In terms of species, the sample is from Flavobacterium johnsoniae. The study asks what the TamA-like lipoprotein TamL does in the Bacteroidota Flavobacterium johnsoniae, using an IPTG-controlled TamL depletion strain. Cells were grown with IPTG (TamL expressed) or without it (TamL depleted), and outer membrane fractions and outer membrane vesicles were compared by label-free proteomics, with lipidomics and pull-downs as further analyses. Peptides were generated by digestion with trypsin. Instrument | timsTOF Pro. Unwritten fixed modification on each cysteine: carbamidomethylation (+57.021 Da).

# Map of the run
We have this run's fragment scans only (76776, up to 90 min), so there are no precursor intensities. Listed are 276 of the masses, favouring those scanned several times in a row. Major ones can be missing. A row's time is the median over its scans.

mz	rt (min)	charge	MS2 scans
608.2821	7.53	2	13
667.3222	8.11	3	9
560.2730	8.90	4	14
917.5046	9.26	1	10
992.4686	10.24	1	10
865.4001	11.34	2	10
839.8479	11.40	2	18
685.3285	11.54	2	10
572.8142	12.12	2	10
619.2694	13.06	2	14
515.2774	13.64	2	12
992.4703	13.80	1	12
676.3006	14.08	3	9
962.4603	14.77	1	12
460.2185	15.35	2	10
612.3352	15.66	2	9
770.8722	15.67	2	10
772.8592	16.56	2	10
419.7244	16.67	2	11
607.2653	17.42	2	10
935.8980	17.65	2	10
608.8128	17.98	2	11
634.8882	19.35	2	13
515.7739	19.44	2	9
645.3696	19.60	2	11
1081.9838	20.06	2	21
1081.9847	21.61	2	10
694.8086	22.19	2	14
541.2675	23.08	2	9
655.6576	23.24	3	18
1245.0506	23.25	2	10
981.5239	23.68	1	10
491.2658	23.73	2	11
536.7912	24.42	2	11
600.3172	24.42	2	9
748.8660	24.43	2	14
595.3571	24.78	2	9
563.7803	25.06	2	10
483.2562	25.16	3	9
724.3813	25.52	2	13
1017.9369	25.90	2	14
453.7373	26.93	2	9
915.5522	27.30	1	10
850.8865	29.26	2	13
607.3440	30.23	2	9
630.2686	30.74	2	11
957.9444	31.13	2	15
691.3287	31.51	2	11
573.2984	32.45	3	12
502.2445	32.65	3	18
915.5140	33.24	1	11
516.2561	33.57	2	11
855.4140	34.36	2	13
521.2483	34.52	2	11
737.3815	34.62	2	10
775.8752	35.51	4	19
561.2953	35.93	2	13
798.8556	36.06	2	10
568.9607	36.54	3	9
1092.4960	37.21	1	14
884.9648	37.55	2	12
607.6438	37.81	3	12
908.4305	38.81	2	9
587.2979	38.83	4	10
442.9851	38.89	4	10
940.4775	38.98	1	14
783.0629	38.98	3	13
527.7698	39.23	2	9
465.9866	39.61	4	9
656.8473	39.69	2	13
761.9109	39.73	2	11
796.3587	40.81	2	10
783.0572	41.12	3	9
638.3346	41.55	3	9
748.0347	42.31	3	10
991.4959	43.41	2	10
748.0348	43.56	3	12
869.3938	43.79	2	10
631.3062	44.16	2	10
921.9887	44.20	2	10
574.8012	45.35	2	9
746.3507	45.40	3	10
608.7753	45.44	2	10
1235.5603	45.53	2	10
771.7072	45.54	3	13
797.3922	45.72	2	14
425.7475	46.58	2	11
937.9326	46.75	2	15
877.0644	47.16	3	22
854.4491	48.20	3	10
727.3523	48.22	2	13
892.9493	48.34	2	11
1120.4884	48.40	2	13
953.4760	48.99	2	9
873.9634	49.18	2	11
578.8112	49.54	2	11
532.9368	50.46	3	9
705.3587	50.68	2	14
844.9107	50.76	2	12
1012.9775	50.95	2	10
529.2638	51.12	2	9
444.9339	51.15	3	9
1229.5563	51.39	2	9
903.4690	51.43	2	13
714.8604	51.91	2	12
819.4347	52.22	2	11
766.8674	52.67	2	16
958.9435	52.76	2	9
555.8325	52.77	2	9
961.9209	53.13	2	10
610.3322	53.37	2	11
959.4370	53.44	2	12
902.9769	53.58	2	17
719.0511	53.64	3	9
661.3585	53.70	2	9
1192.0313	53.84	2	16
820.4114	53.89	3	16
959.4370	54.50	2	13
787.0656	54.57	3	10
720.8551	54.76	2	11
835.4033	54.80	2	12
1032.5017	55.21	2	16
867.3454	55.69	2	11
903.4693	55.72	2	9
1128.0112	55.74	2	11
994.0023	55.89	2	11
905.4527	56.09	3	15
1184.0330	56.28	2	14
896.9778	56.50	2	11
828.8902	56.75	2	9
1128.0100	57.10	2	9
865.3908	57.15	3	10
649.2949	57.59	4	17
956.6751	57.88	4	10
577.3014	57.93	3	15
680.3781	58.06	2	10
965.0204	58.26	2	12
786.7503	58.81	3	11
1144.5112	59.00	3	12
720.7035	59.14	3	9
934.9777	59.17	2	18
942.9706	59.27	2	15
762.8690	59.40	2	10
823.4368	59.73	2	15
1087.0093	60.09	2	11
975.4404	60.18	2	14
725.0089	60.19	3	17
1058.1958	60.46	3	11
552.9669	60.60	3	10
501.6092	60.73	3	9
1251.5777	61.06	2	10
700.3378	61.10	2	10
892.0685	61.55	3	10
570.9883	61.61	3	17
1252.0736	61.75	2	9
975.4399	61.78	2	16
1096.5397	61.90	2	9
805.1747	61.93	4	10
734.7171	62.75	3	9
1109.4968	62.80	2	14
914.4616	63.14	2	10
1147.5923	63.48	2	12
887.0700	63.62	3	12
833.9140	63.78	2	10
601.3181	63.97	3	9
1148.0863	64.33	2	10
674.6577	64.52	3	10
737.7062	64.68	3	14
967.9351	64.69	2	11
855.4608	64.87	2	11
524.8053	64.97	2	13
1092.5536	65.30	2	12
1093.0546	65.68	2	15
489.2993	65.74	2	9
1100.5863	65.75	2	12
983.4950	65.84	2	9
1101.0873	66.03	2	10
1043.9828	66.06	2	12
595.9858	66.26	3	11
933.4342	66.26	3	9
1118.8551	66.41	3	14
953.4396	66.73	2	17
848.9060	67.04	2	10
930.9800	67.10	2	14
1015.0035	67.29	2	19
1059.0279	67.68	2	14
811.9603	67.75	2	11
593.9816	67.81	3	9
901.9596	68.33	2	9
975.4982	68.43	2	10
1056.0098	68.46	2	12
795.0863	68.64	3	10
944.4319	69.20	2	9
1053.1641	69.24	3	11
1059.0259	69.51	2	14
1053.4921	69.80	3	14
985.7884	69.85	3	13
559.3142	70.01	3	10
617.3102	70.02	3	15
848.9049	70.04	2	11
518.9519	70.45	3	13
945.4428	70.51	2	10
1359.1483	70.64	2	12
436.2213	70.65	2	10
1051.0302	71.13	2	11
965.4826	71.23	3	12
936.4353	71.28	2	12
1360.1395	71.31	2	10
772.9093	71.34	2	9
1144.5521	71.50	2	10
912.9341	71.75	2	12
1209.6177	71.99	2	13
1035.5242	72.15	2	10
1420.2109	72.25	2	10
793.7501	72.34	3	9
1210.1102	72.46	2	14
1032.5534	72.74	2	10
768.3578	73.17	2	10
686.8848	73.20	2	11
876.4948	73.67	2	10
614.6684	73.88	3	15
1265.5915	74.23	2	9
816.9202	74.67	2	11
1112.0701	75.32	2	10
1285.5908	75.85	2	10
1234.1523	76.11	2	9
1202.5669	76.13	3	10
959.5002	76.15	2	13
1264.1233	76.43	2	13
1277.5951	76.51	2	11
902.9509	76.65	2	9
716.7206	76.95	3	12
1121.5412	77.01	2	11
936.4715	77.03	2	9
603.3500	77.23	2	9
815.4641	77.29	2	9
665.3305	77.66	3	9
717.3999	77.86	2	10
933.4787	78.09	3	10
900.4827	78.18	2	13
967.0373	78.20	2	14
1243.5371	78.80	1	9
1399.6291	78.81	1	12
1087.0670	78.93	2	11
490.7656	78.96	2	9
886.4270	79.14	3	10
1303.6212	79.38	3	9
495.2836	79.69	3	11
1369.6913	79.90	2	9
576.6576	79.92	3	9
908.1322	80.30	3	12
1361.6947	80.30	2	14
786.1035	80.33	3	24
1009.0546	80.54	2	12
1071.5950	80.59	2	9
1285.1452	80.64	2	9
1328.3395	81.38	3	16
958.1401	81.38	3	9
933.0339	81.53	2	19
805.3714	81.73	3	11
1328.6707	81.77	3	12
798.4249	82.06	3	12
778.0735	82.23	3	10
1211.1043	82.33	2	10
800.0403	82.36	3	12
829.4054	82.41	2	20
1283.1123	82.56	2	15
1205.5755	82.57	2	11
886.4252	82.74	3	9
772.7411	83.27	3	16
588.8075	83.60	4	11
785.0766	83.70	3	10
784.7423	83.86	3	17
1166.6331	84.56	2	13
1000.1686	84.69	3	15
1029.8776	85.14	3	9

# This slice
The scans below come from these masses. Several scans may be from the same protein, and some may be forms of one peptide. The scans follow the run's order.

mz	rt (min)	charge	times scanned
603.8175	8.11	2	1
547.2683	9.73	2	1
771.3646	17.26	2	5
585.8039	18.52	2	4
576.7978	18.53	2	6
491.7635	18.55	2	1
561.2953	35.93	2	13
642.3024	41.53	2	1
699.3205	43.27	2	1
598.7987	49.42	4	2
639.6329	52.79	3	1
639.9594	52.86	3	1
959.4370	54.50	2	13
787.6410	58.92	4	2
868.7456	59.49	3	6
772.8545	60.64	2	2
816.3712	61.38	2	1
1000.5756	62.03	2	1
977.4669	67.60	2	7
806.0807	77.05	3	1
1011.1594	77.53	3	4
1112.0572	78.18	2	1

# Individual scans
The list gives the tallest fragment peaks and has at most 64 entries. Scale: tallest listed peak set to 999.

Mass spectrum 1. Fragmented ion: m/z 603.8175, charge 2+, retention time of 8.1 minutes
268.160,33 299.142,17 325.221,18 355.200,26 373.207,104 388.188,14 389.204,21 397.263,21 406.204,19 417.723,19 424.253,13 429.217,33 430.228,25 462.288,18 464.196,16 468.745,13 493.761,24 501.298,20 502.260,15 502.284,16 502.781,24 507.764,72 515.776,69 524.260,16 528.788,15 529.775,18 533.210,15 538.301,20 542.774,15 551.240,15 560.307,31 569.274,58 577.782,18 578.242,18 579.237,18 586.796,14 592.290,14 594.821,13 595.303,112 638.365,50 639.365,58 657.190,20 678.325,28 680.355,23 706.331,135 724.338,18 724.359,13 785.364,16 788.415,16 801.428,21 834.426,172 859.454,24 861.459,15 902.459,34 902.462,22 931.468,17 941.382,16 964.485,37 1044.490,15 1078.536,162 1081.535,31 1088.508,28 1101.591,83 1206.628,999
Plausible peptides: {"KNYYHKPVAS": "99%"}
What each peak is: internal KPV 325.221, y_4-H2O 355.200, y_4 373.207, b_3 406.204, b_6++ 417.723, internal YYH 464.196, y_5 501.298, b_8++ 515.776, b_9-NH3++ 542.774, b_4 569.274, internal YYHK 592.290, precursor-H2O++ 594.821, precursor-NH3++ 595.303, y_6 638.365, b_5 706.331, y_7 801.428, b_6 834.426, b_7 931.468, y_8 964.485, y_9 1078.536, b_9 1101.591, precursor 1206.628

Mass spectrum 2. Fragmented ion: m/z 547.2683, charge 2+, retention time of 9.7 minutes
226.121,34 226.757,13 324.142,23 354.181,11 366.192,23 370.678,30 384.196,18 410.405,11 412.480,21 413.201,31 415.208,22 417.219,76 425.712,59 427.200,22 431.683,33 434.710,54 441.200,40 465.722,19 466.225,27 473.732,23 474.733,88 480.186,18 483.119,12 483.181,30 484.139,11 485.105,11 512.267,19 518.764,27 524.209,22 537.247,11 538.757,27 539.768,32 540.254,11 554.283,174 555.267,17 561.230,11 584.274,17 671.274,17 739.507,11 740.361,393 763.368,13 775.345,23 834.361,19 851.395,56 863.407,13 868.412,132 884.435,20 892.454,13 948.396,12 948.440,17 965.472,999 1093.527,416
Plausible peptides: {"GAPQWHNQR": "99%"}
What each peak is: b_3 226.121, b_4 354.181, y_5++ 370.678, y_3 417.219, y_6++ 434.710, y_7-NH3++ 474.733, y_8++ 518.764, y_4-NH3 537.247, precursor-NH3++ 538.757, b_5 540.254, y_4 554.283, y_5 740.361, y_6-NH3 851.395, y_6 868.412, y_7-NH3 948.440, y_7 965.472, precursor 1093.527

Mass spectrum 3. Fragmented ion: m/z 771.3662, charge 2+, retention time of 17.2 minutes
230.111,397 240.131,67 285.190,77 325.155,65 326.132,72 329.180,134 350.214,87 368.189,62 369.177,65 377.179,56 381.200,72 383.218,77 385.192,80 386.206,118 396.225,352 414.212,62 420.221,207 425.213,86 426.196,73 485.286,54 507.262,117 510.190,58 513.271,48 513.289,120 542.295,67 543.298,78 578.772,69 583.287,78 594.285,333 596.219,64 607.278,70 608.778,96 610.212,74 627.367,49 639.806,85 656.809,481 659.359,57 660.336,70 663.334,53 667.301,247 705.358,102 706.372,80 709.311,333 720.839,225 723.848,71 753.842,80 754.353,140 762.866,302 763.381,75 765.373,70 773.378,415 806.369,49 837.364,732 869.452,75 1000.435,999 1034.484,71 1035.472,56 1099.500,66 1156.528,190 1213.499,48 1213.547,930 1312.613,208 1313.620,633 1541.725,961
Plausible peptides: {"TQVGGVYQN[Deamidated]SSSTGR": "98%"}
What each peak is: b_2 230.111, b_3 329.180, b_4-H2O 368.189, b_4-NH3 369.177, b_4 386.206, y_4 420.221, b_5-H2O 425.213, b_5-NH3 426.196, y_5 507.262, b_6 542.295, y_11++ 578.772, y_6 594.285, y_12++ 607.278, y_13++ 656.809, b_7 705.358, y_7 709.311, y_14++ 720.839, y_8 837.364, y_9 1000.435, b_10 1035.472, y_10 1099.500, y_11 1156.528, y_12 1213.547, y_13 1312.613, precursor 1541.725

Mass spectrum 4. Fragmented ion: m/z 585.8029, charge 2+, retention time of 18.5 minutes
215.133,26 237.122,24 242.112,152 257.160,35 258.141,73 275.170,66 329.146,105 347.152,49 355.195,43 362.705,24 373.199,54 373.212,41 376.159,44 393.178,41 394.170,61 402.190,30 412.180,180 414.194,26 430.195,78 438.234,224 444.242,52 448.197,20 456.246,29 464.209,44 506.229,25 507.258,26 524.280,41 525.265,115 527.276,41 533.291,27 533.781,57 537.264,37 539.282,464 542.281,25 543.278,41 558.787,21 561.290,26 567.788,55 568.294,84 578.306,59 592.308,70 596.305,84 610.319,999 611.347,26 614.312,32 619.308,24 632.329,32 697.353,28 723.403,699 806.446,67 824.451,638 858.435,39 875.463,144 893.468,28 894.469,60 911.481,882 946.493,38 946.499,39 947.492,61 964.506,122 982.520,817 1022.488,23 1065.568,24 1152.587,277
Plausible peptides: {"STASTIATYQK": "99%"}
What each peak is: b_3-H2O 242.112, y_2-H2O 257.160, y_2-NH3 258.141, y_2 275.170, b_4-H2O 329.146, b_4 347.152, internal TYQ 393.178, b_5-H2O 430.195, y_3 438.234, b_5 448.197, y_8++ 456.246, a_6 533.291, y_10-NH3++ 533.781, y_4 539.282, y_10++ 542.281, b_6-H2O 543.278, b_6 561.290, y_5-H2O 592.308, y_5 610.319, b_7-H2O 614.312, b_7 632.329, y_6 723.403, y_7-H2O 806.446, y_7 824.451, y_8-H2O 893.468, y_8-NH3 894.469, y_8 911.481, y_9-H2O 964.506, y_9 982.520, y_10-H2O 1065.568

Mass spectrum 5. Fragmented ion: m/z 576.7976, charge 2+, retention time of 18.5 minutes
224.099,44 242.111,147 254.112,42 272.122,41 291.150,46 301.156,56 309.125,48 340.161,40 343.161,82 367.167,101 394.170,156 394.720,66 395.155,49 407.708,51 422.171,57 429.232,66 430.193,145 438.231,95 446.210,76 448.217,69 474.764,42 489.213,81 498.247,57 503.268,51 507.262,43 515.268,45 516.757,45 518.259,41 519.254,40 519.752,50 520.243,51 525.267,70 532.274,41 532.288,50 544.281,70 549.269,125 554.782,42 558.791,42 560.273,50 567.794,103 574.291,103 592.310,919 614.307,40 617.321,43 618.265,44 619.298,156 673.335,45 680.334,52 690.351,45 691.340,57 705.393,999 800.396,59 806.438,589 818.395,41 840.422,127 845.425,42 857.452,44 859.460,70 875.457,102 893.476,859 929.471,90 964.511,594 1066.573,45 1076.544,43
Against scan 4, the neutral mass is about 18.01 Da lighter. Shared peaks include that scan's y_3. Shifted by that mass: scan 4's y_5 to 592.310, y_6 to 705.393, y_7 to 806.438, y_8 to 893.476, y_9 to 964.511.
Plausible peptides: {"STASTIAT[Dehydrated]YQK": "85%"}
What each peak is: b_3-H2O 242.111, y_7-H2O++ 394.720, b_5-H2O 430.193, y_3 438.231, y_4-H2O 503.268, precursor-H2O++ 567.794, y_5-H2O 574.291, y_5 592.310, b_7-H2O 614.307, y_6 705.393, y_7 806.438, y_8-H2O 875.457, y_8 893.476, y_9 964.511

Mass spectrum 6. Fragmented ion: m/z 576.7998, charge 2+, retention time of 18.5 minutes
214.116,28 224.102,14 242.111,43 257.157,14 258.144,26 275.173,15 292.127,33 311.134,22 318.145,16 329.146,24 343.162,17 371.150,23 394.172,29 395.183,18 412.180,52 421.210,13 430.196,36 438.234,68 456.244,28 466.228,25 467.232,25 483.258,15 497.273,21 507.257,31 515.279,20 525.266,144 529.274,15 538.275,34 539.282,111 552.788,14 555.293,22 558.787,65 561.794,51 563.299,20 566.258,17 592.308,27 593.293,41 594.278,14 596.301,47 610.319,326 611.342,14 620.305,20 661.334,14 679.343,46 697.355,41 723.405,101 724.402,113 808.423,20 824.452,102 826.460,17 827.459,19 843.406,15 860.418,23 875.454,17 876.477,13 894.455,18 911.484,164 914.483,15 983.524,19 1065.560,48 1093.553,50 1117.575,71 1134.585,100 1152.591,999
Relative to scan 4, this peptide measures about 18.01 Da lighter. The peaks in common include scan 4's y_2, y_3, y_4, y_5, y_6, y_7, y_8 and y_8++. Moved by the same mass: that scan's b_4 to 329.146, b_5 to 430.196.
Plausible peptides: {"ST[Dehydrated]ASTIATYQK": "75%", "S[Dehydrated]TASTIATYQK": "15%"}
Positional isomers that this scan does not fully resolve.
What each peak is for the leading candidate: a_3 214.116, b_3-H2O 224.102, b_3 242.111, y_2-NH3 258.144, y_2 275.173, internal YQ 292.127, b_4-H2O 311.134, b_4 329.146, internal T[Dehydrated]AST 343.162, b_5-H2O 412.180, y_3-NH3 421.210, b_5 430.196, y_3 438.234, y_8++ 456.244, b_6-H2O 525.266, y_4 539.282, y_5-H2O 592.308, y_5-NH3 593.293, b_7-H2O 596.301, y_5 610.319, b_8-H2O 697.355, y_6 723.405, y_7 824.452, b_9-H2O 860.418, y_8-NH3 894.455, y_8 911.484, y_10 1065.560, precursor 1152.591

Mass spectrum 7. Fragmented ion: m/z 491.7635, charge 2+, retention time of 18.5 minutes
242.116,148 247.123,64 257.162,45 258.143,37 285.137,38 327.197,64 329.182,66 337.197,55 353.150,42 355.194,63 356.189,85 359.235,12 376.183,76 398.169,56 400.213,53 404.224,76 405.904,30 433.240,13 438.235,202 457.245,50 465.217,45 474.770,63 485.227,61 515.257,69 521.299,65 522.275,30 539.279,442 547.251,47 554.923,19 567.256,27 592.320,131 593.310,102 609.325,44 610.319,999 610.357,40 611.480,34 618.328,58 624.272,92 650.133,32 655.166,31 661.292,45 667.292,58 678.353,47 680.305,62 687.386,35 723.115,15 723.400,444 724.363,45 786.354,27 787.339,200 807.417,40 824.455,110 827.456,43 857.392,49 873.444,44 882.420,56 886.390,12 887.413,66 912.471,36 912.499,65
Compared with scan 4, this peptide measures about 188.08 Da lighter. Shared peaks include that scan's y_3, y_4, y_5, y_6 and y_7.
Plausible peptides: {"ASTIATYQK": "99%"}
What each peak is: b_3-H2O 242.116, y_2-H2O 257.162, y_2-NH3 258.143, b_4-H2O 355.194, y_3 438.235, y_4 539.279, y_5-H2O 592.320, y_5 610.319, y_6 723.400, y_7-NH3 807.417, y_7 824.455

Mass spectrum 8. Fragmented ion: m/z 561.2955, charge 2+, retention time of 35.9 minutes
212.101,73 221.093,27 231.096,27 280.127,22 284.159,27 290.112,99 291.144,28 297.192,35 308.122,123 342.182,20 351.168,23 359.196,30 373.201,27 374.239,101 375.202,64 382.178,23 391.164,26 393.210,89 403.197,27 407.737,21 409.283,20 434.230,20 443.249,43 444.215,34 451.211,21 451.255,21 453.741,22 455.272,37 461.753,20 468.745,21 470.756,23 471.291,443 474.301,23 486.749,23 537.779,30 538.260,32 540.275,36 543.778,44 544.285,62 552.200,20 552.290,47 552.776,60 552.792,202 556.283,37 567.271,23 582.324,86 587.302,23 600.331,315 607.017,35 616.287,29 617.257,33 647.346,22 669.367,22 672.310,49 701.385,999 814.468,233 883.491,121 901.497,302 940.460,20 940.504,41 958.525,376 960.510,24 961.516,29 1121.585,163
Plausible peptides: {"YGSLTEPNIK": "99%"}
What each peak is: internal PN 212.101, b_2 221.093, internal TE 231.096, a_3 280.127, b_3-H2O 290.112, b_3 308.122, y_3 374.239, b_4-H2O 403.197, y_7++ 407.737, y_8++ 451.255, y_9-H2O++ 470.756, y_4 471.291, precursor-H2O++ 552.290, precursor-NH3++ 552.776, y_5-H2O 582.324, y_5 600.331, y_6 701.385, y_7 814.468, y_8-H2O 883.491, y_8 901.497, y_9-H2O 940.504, y_9 958.525, precursor 1121.585

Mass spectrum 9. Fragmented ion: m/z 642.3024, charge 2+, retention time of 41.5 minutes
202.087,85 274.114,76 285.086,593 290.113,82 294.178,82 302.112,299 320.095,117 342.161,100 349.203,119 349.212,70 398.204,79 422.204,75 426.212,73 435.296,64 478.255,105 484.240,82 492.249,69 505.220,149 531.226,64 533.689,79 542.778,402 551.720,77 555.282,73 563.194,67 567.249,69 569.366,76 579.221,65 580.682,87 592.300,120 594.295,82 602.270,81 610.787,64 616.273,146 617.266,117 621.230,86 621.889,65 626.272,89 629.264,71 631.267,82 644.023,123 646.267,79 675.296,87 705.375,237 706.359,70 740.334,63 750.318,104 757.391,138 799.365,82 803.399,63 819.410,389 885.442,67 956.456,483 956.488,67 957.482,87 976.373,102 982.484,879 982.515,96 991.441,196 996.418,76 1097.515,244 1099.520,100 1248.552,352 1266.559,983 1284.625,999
Plausible peptides: {"WDYNINETTK": "99%"}
What each peak is: a_2 274.114, b_2 302.112, y_3 349.212, y_4 478.255, b_4 579.221, y_5 592.300, y_6 705.375, y_7 819.410, y_8 982.484, y_9 1097.515

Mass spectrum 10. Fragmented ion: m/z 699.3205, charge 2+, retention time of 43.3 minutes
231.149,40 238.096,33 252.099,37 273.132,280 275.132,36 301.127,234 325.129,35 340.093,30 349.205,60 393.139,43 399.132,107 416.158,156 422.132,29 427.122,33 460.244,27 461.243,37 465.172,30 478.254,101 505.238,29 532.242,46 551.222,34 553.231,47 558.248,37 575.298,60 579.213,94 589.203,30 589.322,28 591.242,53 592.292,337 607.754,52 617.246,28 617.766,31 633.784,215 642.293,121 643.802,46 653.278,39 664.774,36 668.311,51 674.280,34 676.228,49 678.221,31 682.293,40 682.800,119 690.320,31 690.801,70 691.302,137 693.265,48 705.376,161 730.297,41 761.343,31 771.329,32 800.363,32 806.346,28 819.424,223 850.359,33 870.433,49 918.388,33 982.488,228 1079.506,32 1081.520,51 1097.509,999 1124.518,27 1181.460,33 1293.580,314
Compared with scan 9, the neutral mass is about 114.04 Da heavier. Recurring here: that scan's y_3, y_4, y_5, y_6, y_7, y_8 and y_9. Moved by the same mass: scan 9's b_2 to 416.158 (b_3 here), b_4 to 693.265 (b_5 here).
Plausible peptides: {"NWDYNINETTK": "99%"}
What each peak is: a_2 273.132, b_2 301.127, y_3 349.205, internal DYN 393.139, b_3-NH3 399.132, b_3 416.158, y_4-H2O 460.244, internal WDY 465.172, y_4 478.254, internal YNIN 505.238, a_4 551.222, b_4 579.213, y_5 592.292, y_10-NH3++ 633.784, y_10++ 642.293, b_5-NH3 676.228, precursor-H2O++ 690.320, precursor-NH3++ 690.801, b_5 693.265, y_6 705.376, b_6 806.346, y_7 819.424, y_8 982.488, y_9-H2O 1079.506, y_9 1097.509

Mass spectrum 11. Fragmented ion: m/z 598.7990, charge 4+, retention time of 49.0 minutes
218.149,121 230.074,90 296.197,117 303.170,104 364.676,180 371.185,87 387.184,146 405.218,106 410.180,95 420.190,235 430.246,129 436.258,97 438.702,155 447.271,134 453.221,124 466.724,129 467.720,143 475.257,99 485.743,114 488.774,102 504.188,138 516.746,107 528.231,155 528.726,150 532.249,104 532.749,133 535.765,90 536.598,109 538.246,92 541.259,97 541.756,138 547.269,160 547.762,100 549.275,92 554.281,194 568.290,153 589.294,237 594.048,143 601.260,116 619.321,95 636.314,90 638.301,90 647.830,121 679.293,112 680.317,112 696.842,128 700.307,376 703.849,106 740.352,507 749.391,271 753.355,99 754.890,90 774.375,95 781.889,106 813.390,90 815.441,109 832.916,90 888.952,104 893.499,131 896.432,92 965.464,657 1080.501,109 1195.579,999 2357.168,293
Plausible peptides: {"NDKHNFQLTVTGAPQWHNQR picked at isotope +1": "60%"}
What each peak is: b_2 230.074, y_2 303.170, b_9-NH3++ 541.259, b_9-NH3++ isotope 541.756, y_9++ 547.269, y_4 554.281, precursor-H2O++++ 594.048, y_5 740.352, y_7 965.464, b_9-H2O 1080.501

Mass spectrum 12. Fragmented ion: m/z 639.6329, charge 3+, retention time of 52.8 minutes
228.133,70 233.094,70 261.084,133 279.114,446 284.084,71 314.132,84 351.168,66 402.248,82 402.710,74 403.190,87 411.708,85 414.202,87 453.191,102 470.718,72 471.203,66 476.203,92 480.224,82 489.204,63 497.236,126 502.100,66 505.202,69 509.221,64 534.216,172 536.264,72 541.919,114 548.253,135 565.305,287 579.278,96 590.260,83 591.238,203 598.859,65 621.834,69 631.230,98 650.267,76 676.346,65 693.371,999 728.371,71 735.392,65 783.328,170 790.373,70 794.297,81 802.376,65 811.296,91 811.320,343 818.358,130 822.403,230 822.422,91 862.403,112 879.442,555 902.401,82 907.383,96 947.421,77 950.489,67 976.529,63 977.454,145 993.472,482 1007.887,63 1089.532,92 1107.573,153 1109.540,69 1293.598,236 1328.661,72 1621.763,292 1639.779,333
Plausible peptides: {"YNPDTGYLNGEQYNIR": "99%"}
What each peak is: internal LN 228.133, b_2-NH3 261.084, internal PDT 314.132, y_3 402.248, y_6-H2O++ 402.710, y_6-NH3++ 403.190, y_6++ 411.708, y_8++ 497.236, internal PDTGY 534.216, y_4 565.305, b_5 591.238, b_6-NH3 631.230, y_5-NH3 676.346, y_5 693.371, a_7 783.328, b_7-NH3 794.297, b_7 811.320, y_6 822.403, y_7-NH3 862.403, y_7 879.442, b_8-NH3 907.383, y_8 993.472, y_9-NH3 1089.532, y_14-H2O 1621.763, y_14 1639.779

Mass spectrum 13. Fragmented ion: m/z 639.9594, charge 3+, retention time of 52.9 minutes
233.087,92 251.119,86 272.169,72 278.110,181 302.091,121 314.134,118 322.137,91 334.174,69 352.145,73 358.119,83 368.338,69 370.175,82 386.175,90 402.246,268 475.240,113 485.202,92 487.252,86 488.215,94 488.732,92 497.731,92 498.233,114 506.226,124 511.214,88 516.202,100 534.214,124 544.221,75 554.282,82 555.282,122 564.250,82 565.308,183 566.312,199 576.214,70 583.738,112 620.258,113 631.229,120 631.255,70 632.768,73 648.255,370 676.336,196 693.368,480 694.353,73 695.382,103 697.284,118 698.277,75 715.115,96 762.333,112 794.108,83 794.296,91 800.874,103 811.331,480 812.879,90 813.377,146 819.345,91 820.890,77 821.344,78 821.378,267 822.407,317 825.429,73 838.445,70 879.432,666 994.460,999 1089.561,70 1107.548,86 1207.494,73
Relative to scan 12, this peptide measures about 0.98 Da heavier. Recurring here: scan 12's b_7, y_3, y_4, y_5, y_6 and y_7. Moved by the same mass, divided by the ion's charge: scan 12's y_8 to 994.460, y_8++ to 497.731.
Plausible peptides: {"YNPDTGYLN[Deamidated]GEQYNIR": "99%"}
What each peak is: b_2 278.110, internal PDT 314.134, internal TGY 322.137, internal GYL 334.174, y_3 402.246, y_8-H2O++ 488.732, y_8++ 497.731, y_8++ isotope 498.233, y_9++ 554.282, y_4 565.308, b_6-NH3 631.229, b_6 648.255, y_5-NH3 676.336, y_5 693.368, b_7-NH3 794.296, b_7 811.331, y_14++ 820.890, y_6 822.407, y_7 879.432, y_8 994.460, y_9 1107.548, b_11-H2O 1207.494

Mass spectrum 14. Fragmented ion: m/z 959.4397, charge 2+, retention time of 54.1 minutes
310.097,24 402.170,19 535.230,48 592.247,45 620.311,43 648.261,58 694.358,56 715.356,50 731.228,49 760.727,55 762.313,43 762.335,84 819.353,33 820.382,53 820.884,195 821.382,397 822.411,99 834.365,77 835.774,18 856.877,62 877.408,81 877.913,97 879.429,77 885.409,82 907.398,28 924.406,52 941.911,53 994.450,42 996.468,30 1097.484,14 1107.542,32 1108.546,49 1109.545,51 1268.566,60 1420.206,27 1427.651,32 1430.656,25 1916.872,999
Same neutral mass as scan 13, in a different charge state. The peaks in common include that scan's b_6, y_6, y_7, y_8, y_9 and y_14++.
Plausible peptides: {"YNPDTGYLN[Deamidated]GEQYNIR": "90%"}
What each peak is: b_6 648.261, y_14++ 820.884, y_6 822.411, y_15++ 877.913, y_7 879.429, b_8 924.406, y_8 994.450, y_9 1107.542

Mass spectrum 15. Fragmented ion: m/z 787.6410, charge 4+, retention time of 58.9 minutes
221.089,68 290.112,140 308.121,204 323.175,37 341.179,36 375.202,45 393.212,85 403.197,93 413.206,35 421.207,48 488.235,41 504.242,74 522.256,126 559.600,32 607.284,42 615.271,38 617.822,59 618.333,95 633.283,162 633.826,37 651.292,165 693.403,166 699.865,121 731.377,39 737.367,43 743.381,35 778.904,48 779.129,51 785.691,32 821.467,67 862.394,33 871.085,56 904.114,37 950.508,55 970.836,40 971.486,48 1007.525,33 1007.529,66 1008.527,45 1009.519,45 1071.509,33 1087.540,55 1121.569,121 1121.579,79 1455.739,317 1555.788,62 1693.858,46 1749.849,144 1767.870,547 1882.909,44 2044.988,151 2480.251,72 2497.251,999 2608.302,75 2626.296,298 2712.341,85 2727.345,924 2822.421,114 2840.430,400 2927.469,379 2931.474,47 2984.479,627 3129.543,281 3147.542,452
Against scan 8, this peptide measures about 2025.96 Da heavier. Recurring here: scan 8's b_2 and b_3. Moved by the same mass: scan 8's y_4 to 2497.251 (y_21 here), y_5 to 2626.296 (y_22 here), y_6 to 2727.345 (y_23 here), y_7 to 2840.430 (y_24 here), y_8 to 2927.469 (y_25 here).
Plausible peptides: {"YGSLTEPNIKYNPDTGYLNGEQYNIRK": "99%"}
What each peak is: b_2 221.089, b_3-H2O 290.112, b_3 308.121, a_4 393.212, b_4-H2O 403.197, b_4 421.207, b_5-H2O 504.242, b_5 522.256, y_10++ 617.822, b_6-H2O 633.283, b_11++ 633.826, b_6 651.292, y_5 693.403, y_6 821.467, b_8 862.394, y_7 950.508, y_8 1007.529, y_8 isotope 1008.527, y_9 1121.569, y_25-NH3++ 1455.739, y_13 1555.788, y_15-H2O 1749.849, y_15 1767.870, y_17 2044.988, y_21-NH3 2480.251, y_21 2497.251, y_22-H2O 2608.302, y_22 2626.296, y_23 2727.345, y_24-H2O 2822.421, y_24 2840.430, y_25 2927.469, y_26 2984.479, precursor 3147.542

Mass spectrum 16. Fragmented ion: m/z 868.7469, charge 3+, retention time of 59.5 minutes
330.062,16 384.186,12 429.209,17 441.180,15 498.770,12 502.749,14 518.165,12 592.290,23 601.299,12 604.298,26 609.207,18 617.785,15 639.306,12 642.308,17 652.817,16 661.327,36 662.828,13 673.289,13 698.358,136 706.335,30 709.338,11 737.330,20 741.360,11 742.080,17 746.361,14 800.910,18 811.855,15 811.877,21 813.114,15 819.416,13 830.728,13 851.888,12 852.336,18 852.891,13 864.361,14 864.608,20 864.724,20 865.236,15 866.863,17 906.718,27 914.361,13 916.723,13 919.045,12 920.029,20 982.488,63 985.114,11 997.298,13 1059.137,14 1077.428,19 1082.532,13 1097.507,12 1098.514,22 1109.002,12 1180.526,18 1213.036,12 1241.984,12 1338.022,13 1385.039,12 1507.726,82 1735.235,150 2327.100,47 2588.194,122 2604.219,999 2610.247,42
Compared with scan 10, this peptide measures about 1206.59 Da heavier. Recurring here: that scan's y_5, y_7, y_8, y_9 and y_10++. Shifted by that mass: that scan's b_2 to 1507.726 (b_12 here).
Plausible peptides: {"NYYHKPVASFNWDYNINETTK": "99%"}
What each peak is: b_3 441.180, y_5 592.290, b_10++ 604.298, y_10++ 642.308, b_11-NH3++ 652.817, b_11++ 661.327, b_5 706.335, b_13++ 811.877, y_7 819.416, y_20+++ 830.728, y_14++ 851.888, y_8 982.488, y_18++ 1082.532, y_9 1097.507, b_12 1507.726, y_19 2327.100, precursor 2604.219

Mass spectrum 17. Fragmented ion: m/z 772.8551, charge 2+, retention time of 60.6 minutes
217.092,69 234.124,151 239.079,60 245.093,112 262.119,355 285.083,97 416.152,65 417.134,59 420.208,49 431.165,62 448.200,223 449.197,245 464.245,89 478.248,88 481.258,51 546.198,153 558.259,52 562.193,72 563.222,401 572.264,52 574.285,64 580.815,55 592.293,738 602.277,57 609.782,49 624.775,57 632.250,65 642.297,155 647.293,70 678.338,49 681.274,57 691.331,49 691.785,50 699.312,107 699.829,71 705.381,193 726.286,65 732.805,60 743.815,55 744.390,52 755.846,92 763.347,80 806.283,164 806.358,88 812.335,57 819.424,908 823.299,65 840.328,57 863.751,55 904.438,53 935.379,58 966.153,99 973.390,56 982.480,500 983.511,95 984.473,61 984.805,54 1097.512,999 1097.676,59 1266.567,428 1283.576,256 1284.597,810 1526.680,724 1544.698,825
Against scan 10, this peptide measures about 147.07 Da heavier. The peaks in common include that scan's y_4, y_5, y_6, y_7, y_8, y_9 and y_10++. Shifted by that mass: that scan's b_2 to 448.200 (b_3 here), b_3 to 563.222 (b_4 here), b_4 to 726.286 (b_5 here), b_5 to 840.328 (b_6 here).
Plausible peptides: {"FNWDYNINETTK": "99%"}
What each peak is: a_2 234.124, b_2-NH3 245.093, b_2 262.119, internal NWD 416.152, a_3 420.208, b_3-NH3 431.165, b_3 448.200, y_4 478.248, b_4-NH3 546.198, b_4 563.222, y_5-H2O 574.285, y_5 592.293, y_10++ 642.297, y_11++ 699.312, y_6 705.381, b_5 726.286, a_6 812.335, y_7 819.424, b_6-NH3 823.299, b_6 840.328, y_8 982.480, y_9 1097.512, y_10-NH3 1266.567, y_10 1283.576, precursor 1544.698

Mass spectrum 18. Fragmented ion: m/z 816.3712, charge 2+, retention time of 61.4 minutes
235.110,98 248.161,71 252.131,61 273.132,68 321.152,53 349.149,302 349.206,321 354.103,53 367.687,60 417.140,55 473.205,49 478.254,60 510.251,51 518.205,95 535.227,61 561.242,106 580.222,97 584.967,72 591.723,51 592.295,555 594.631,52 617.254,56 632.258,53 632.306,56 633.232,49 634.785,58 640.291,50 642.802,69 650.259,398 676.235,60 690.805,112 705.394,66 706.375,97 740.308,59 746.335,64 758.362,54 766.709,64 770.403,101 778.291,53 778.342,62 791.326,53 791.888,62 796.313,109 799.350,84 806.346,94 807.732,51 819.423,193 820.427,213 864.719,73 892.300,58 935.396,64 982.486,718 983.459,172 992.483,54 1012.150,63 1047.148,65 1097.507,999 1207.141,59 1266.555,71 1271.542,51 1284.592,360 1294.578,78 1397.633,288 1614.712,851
Against scan 17, this peptide measures about 87.03 Da heavier. Shared peaks include scan 17's y_4, y_5, y_7, y_8 and y_9. Shifted by that mass: that scan's b_2 to 349.149 (b_3 here), b_3 to 535.227 (b_4 here), b_4 to 650.259 (b_5 here).
Plausible peptides: {"SFNWDYNINETTK": "99%"}
What each peak is: b_2 235.110, y_2 248.161, a_3 321.152, b_3 349.149, y_3 349.206, y_4 478.254, b_4-NH3 518.205, b_4 535.227, y_5 592.295, b_5-H2O 632.258, b_5-NH3 633.232, b_5 650.259, y_11-NH3++ 690.805, y_7 819.423, y_8 982.486, y_9 1097.507, y_10-NH3 1266.555, y_11 1397.633

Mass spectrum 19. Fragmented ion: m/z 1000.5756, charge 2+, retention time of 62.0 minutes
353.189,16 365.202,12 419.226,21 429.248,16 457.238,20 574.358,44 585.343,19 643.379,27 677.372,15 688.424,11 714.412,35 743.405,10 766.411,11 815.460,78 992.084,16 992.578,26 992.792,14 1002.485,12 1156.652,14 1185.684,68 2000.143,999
Plausible peptides: {"GLGSSKLATPSVGGTINIVTK": "60%"}
What each peak is: y_5 574.358, b_7 643.379, b_8 714.412, b_9 815.460, y_12 1185.684, precursor 2000.143

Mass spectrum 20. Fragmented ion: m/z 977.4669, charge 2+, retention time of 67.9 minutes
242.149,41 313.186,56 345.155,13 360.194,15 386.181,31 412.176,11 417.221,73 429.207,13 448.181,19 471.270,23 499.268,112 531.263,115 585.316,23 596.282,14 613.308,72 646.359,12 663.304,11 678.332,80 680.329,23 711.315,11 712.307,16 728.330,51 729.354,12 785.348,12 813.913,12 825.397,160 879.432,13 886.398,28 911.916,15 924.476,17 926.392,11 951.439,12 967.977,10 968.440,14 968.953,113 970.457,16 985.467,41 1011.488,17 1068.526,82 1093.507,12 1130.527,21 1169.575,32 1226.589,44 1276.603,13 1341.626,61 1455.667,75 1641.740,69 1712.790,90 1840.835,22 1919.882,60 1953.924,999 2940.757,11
Plausible peptides: {"IQAWNN[Deamidated]GTGSVFFNGANR": "99%"}
What each peak is: b_2 242.149, b_3 313.186, y_3 360.194, internal QAW 386.181, y_4 417.221, a_4 471.270, b_4 499.268, y_5 531.263, a_5 585.316, b_5-NH3 596.282, b_5 613.308, y_6 678.332, b_6-NH3 711.315, b_6 728.330, b_7 785.348, y_7 825.397, b_8 886.398, y_17-H2O++ 911.916, y_8 924.476, b_9-NH3 926.392, precursor-H2O++ 968.440, precursor-NH3++ 968.953, y_9 1011.488, y_10 1068.526, y_11 1169.575, y_12 1226.589, b_12 1276.603, y_13 1341.626, y_14 1455.667, y_15 1641.740, y_16 1712.790, y_17 1840.835, precursor 1953.924

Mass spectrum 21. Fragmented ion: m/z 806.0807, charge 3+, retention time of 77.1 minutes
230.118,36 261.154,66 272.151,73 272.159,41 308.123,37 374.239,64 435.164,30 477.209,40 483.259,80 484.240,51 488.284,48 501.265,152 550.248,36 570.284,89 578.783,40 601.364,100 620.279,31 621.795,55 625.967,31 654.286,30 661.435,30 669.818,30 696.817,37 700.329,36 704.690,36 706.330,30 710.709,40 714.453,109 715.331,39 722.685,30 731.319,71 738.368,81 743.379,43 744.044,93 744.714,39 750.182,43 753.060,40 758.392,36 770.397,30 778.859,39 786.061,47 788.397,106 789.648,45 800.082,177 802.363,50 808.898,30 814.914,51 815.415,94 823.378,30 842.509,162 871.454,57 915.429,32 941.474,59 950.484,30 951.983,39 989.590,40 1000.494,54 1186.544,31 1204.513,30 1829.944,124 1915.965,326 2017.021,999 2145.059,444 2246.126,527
Plausible peptides: {"GITQTSSINSHDWFGALINLNK": "99%"}
What each peak is: y_2 261.154, b_3 272.159, y_3 374.239, b_5-H2O 483.259, b_5-NH3 484.240, y_4 488.284, b_5 501.265, b_6-H2O 570.284, y_5 601.364, y_6 714.453, b_8-H2O 770.397, b_14-H2O++ 778.859, precursor-H2O+++ 800.082, y_14++ 814.914, y_14++ isotope 815.415, y_8 842.509, y_15++ 871.454, y_9 989.590, y_18-NH3++ 1000.494, y_17 1915.965, y_18 2017.021, y_19 2145.059, y_20 2246.126

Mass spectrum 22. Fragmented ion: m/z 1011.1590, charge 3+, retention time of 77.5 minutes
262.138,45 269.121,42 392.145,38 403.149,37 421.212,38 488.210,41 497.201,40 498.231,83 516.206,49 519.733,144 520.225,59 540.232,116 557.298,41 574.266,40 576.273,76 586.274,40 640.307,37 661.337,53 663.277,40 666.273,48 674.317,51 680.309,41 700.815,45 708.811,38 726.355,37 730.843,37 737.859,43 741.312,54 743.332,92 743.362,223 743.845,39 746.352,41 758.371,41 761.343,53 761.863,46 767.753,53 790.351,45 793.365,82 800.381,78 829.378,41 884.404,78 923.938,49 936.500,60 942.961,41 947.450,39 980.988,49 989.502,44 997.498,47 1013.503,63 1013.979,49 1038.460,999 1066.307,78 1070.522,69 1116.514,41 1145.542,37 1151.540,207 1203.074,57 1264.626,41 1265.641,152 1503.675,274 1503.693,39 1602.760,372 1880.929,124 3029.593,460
Plausible peptides: {"GAGASATGGIGGNVYNSSVFLLPNGMVDYDK": "90%"}
What each peak is: y_2 262.138, b_7-H2O 498.231, y_9++ 519.733, y_4 540.232, y_10++ 576.273, b_10 743.362, b_11 800.381, y_9 1038.460, b_14 1070.522, y_20++ 1116.514, y_10 1151.540, y_11 1264.626, b_18-H2O 1503.675, b_19-H2O 1602.760, b_21 1880.929

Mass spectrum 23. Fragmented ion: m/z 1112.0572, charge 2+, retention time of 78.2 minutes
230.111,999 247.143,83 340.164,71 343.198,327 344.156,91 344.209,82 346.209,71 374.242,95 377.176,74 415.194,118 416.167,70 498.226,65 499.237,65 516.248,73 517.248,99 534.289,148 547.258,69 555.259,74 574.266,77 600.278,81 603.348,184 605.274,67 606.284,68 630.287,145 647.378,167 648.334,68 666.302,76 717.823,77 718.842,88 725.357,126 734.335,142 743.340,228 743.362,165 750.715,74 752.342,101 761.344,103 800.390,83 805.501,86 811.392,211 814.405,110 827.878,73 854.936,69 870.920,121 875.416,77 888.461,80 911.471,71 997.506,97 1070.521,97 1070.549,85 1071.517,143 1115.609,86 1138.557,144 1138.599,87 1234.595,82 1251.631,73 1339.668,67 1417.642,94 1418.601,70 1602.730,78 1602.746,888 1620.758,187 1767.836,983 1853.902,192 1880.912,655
Against scan 22, this peptide measures about 808.36 Da lighter. Shared peaks include scan 22's b_10, b_11, b_14 and b_21. Moved by the same mass: scan 22's y_9 to 230.111 (y_2 here).
Plausible peptides: {"GAGASATGGIGGNVYNSSVFLLPN": "90%"}
What each peak is: y_2 230.111, internal VF 247.143, y_3 343.198, b_5 344.156, internal FLL 374.242, b_6 415.194, b_7-H2O 498.226, b_7 516.248, b_8-H2O 555.259, y_5 603.348, b_9 630.287, b_10-H2O 725.357, b_10 743.362, b_11 800.390, b_14 1070.521, b_17-NH3 1417.642, b_19-H2O 1602.746, b_19 1620.758, b_20 1767.836, b_21 1880.912

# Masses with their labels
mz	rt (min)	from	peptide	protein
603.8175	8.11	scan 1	KNYYHKPVAS	SusC-like TonB-dependent receptor (A5FLZ8)
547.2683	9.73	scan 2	GAPQWHNQR	SusC-like TonB-dependent receptor (A5FLZ8)
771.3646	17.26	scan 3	TQVGGVYQN[Deamidated]SSSTGR	SusC-like TonB-dependent receptor (A5FLZ8)
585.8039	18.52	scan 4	STASTIATYQK	SusC-like TonB-dependent receptor (A5FLZ8)
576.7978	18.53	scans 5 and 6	STASTIAT[Dehydrated]YQK	SusC-like TonB-dependent receptor (A5FLZ8)
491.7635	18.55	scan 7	ASTIATYQK	SusC-like TonB-dependent receptor (A5FLZ8)
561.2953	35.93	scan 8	YGSLTEPNIK	SusC-like TonB-dependent receptor (A5FLZ8)
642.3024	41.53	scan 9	WDYNINETTK	SusC-like TonB-dependent receptor (A5FLZ8)
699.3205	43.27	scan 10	NWDYNINETTK	SusC-like TonB-dependent receptor (A5FLZ8)
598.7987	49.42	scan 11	NDKHNFQLTVTGAPQWHNQR picked at isotope +1 (uncertain)	SusC-like TonB-dependent receptor (A5FLZ8), if the peptide is right
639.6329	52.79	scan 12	YNPDTGYLNGEQYNIR	SusC-like TonB-dependent receptor (A5FLZ8)
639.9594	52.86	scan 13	YNPDTGYLN[Deamidated]GEQYNIR	SusC-like TonB-dependent receptor (A5FLZ8)
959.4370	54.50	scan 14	YNPDTGYLN[Deamidated]GEQYNIR	SusC-like TonB-dependent receptor (A5FLZ8)
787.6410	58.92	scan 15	YGSLTEPNIKYNPDTGYLNGEQYNIRK	SusC-like TonB-dependent receptor (A5FLZ8)
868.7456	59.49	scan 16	NYYHKPVASFNWDYNINETTK	SusC-like TonB-dependent receptor (A5FLZ8)
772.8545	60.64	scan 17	FNWDYNINETTK	SusC-like TonB-dependent receptor (A5FLZ8)
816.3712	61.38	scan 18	SFNWDYNINETTK	SusC-like TonB-dependent receptor (A5FLZ8)
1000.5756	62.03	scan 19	GLGSSKLATPSVGGTINIVTK (uncertain)	SusC-like TonB-dependent receptor (A5FLZ8), if the peptide is right
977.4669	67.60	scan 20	IQAWNN[Deamidated]GTGSVFFNGANR	SusC-like TonB-dependent receptor (A5FLZ8)
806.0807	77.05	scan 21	GITQTSSINSHDWFGALINLNK	SusC-like TonB-dependent receptor (A5FLZ8)
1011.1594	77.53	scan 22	GAGASATGGIGGNVYNSSVFLLPNGMVDYDK	SusC-like TonB-dependent receptor (A5FLZ8)
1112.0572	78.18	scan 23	GAGASATGGIGGNVYNSSVFLLPN	SusC-like TonB-dependent receptor (A5FLZ8)

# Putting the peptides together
- Scans 1, 2, 3, 4, 5, 6, 7, 8, 9, 10, 12, 13, 14, 15, 16, 17, 18, 20, 21, 22 and 23: 17 peptides of SusC-like TonB-dependent receptor (Fjoh_0736, A5FLZ8). These scans cover residues 316-383, 395-443, 446-460 and 477-498 of its 942 residues. Scans 11 and 19 may belong here too.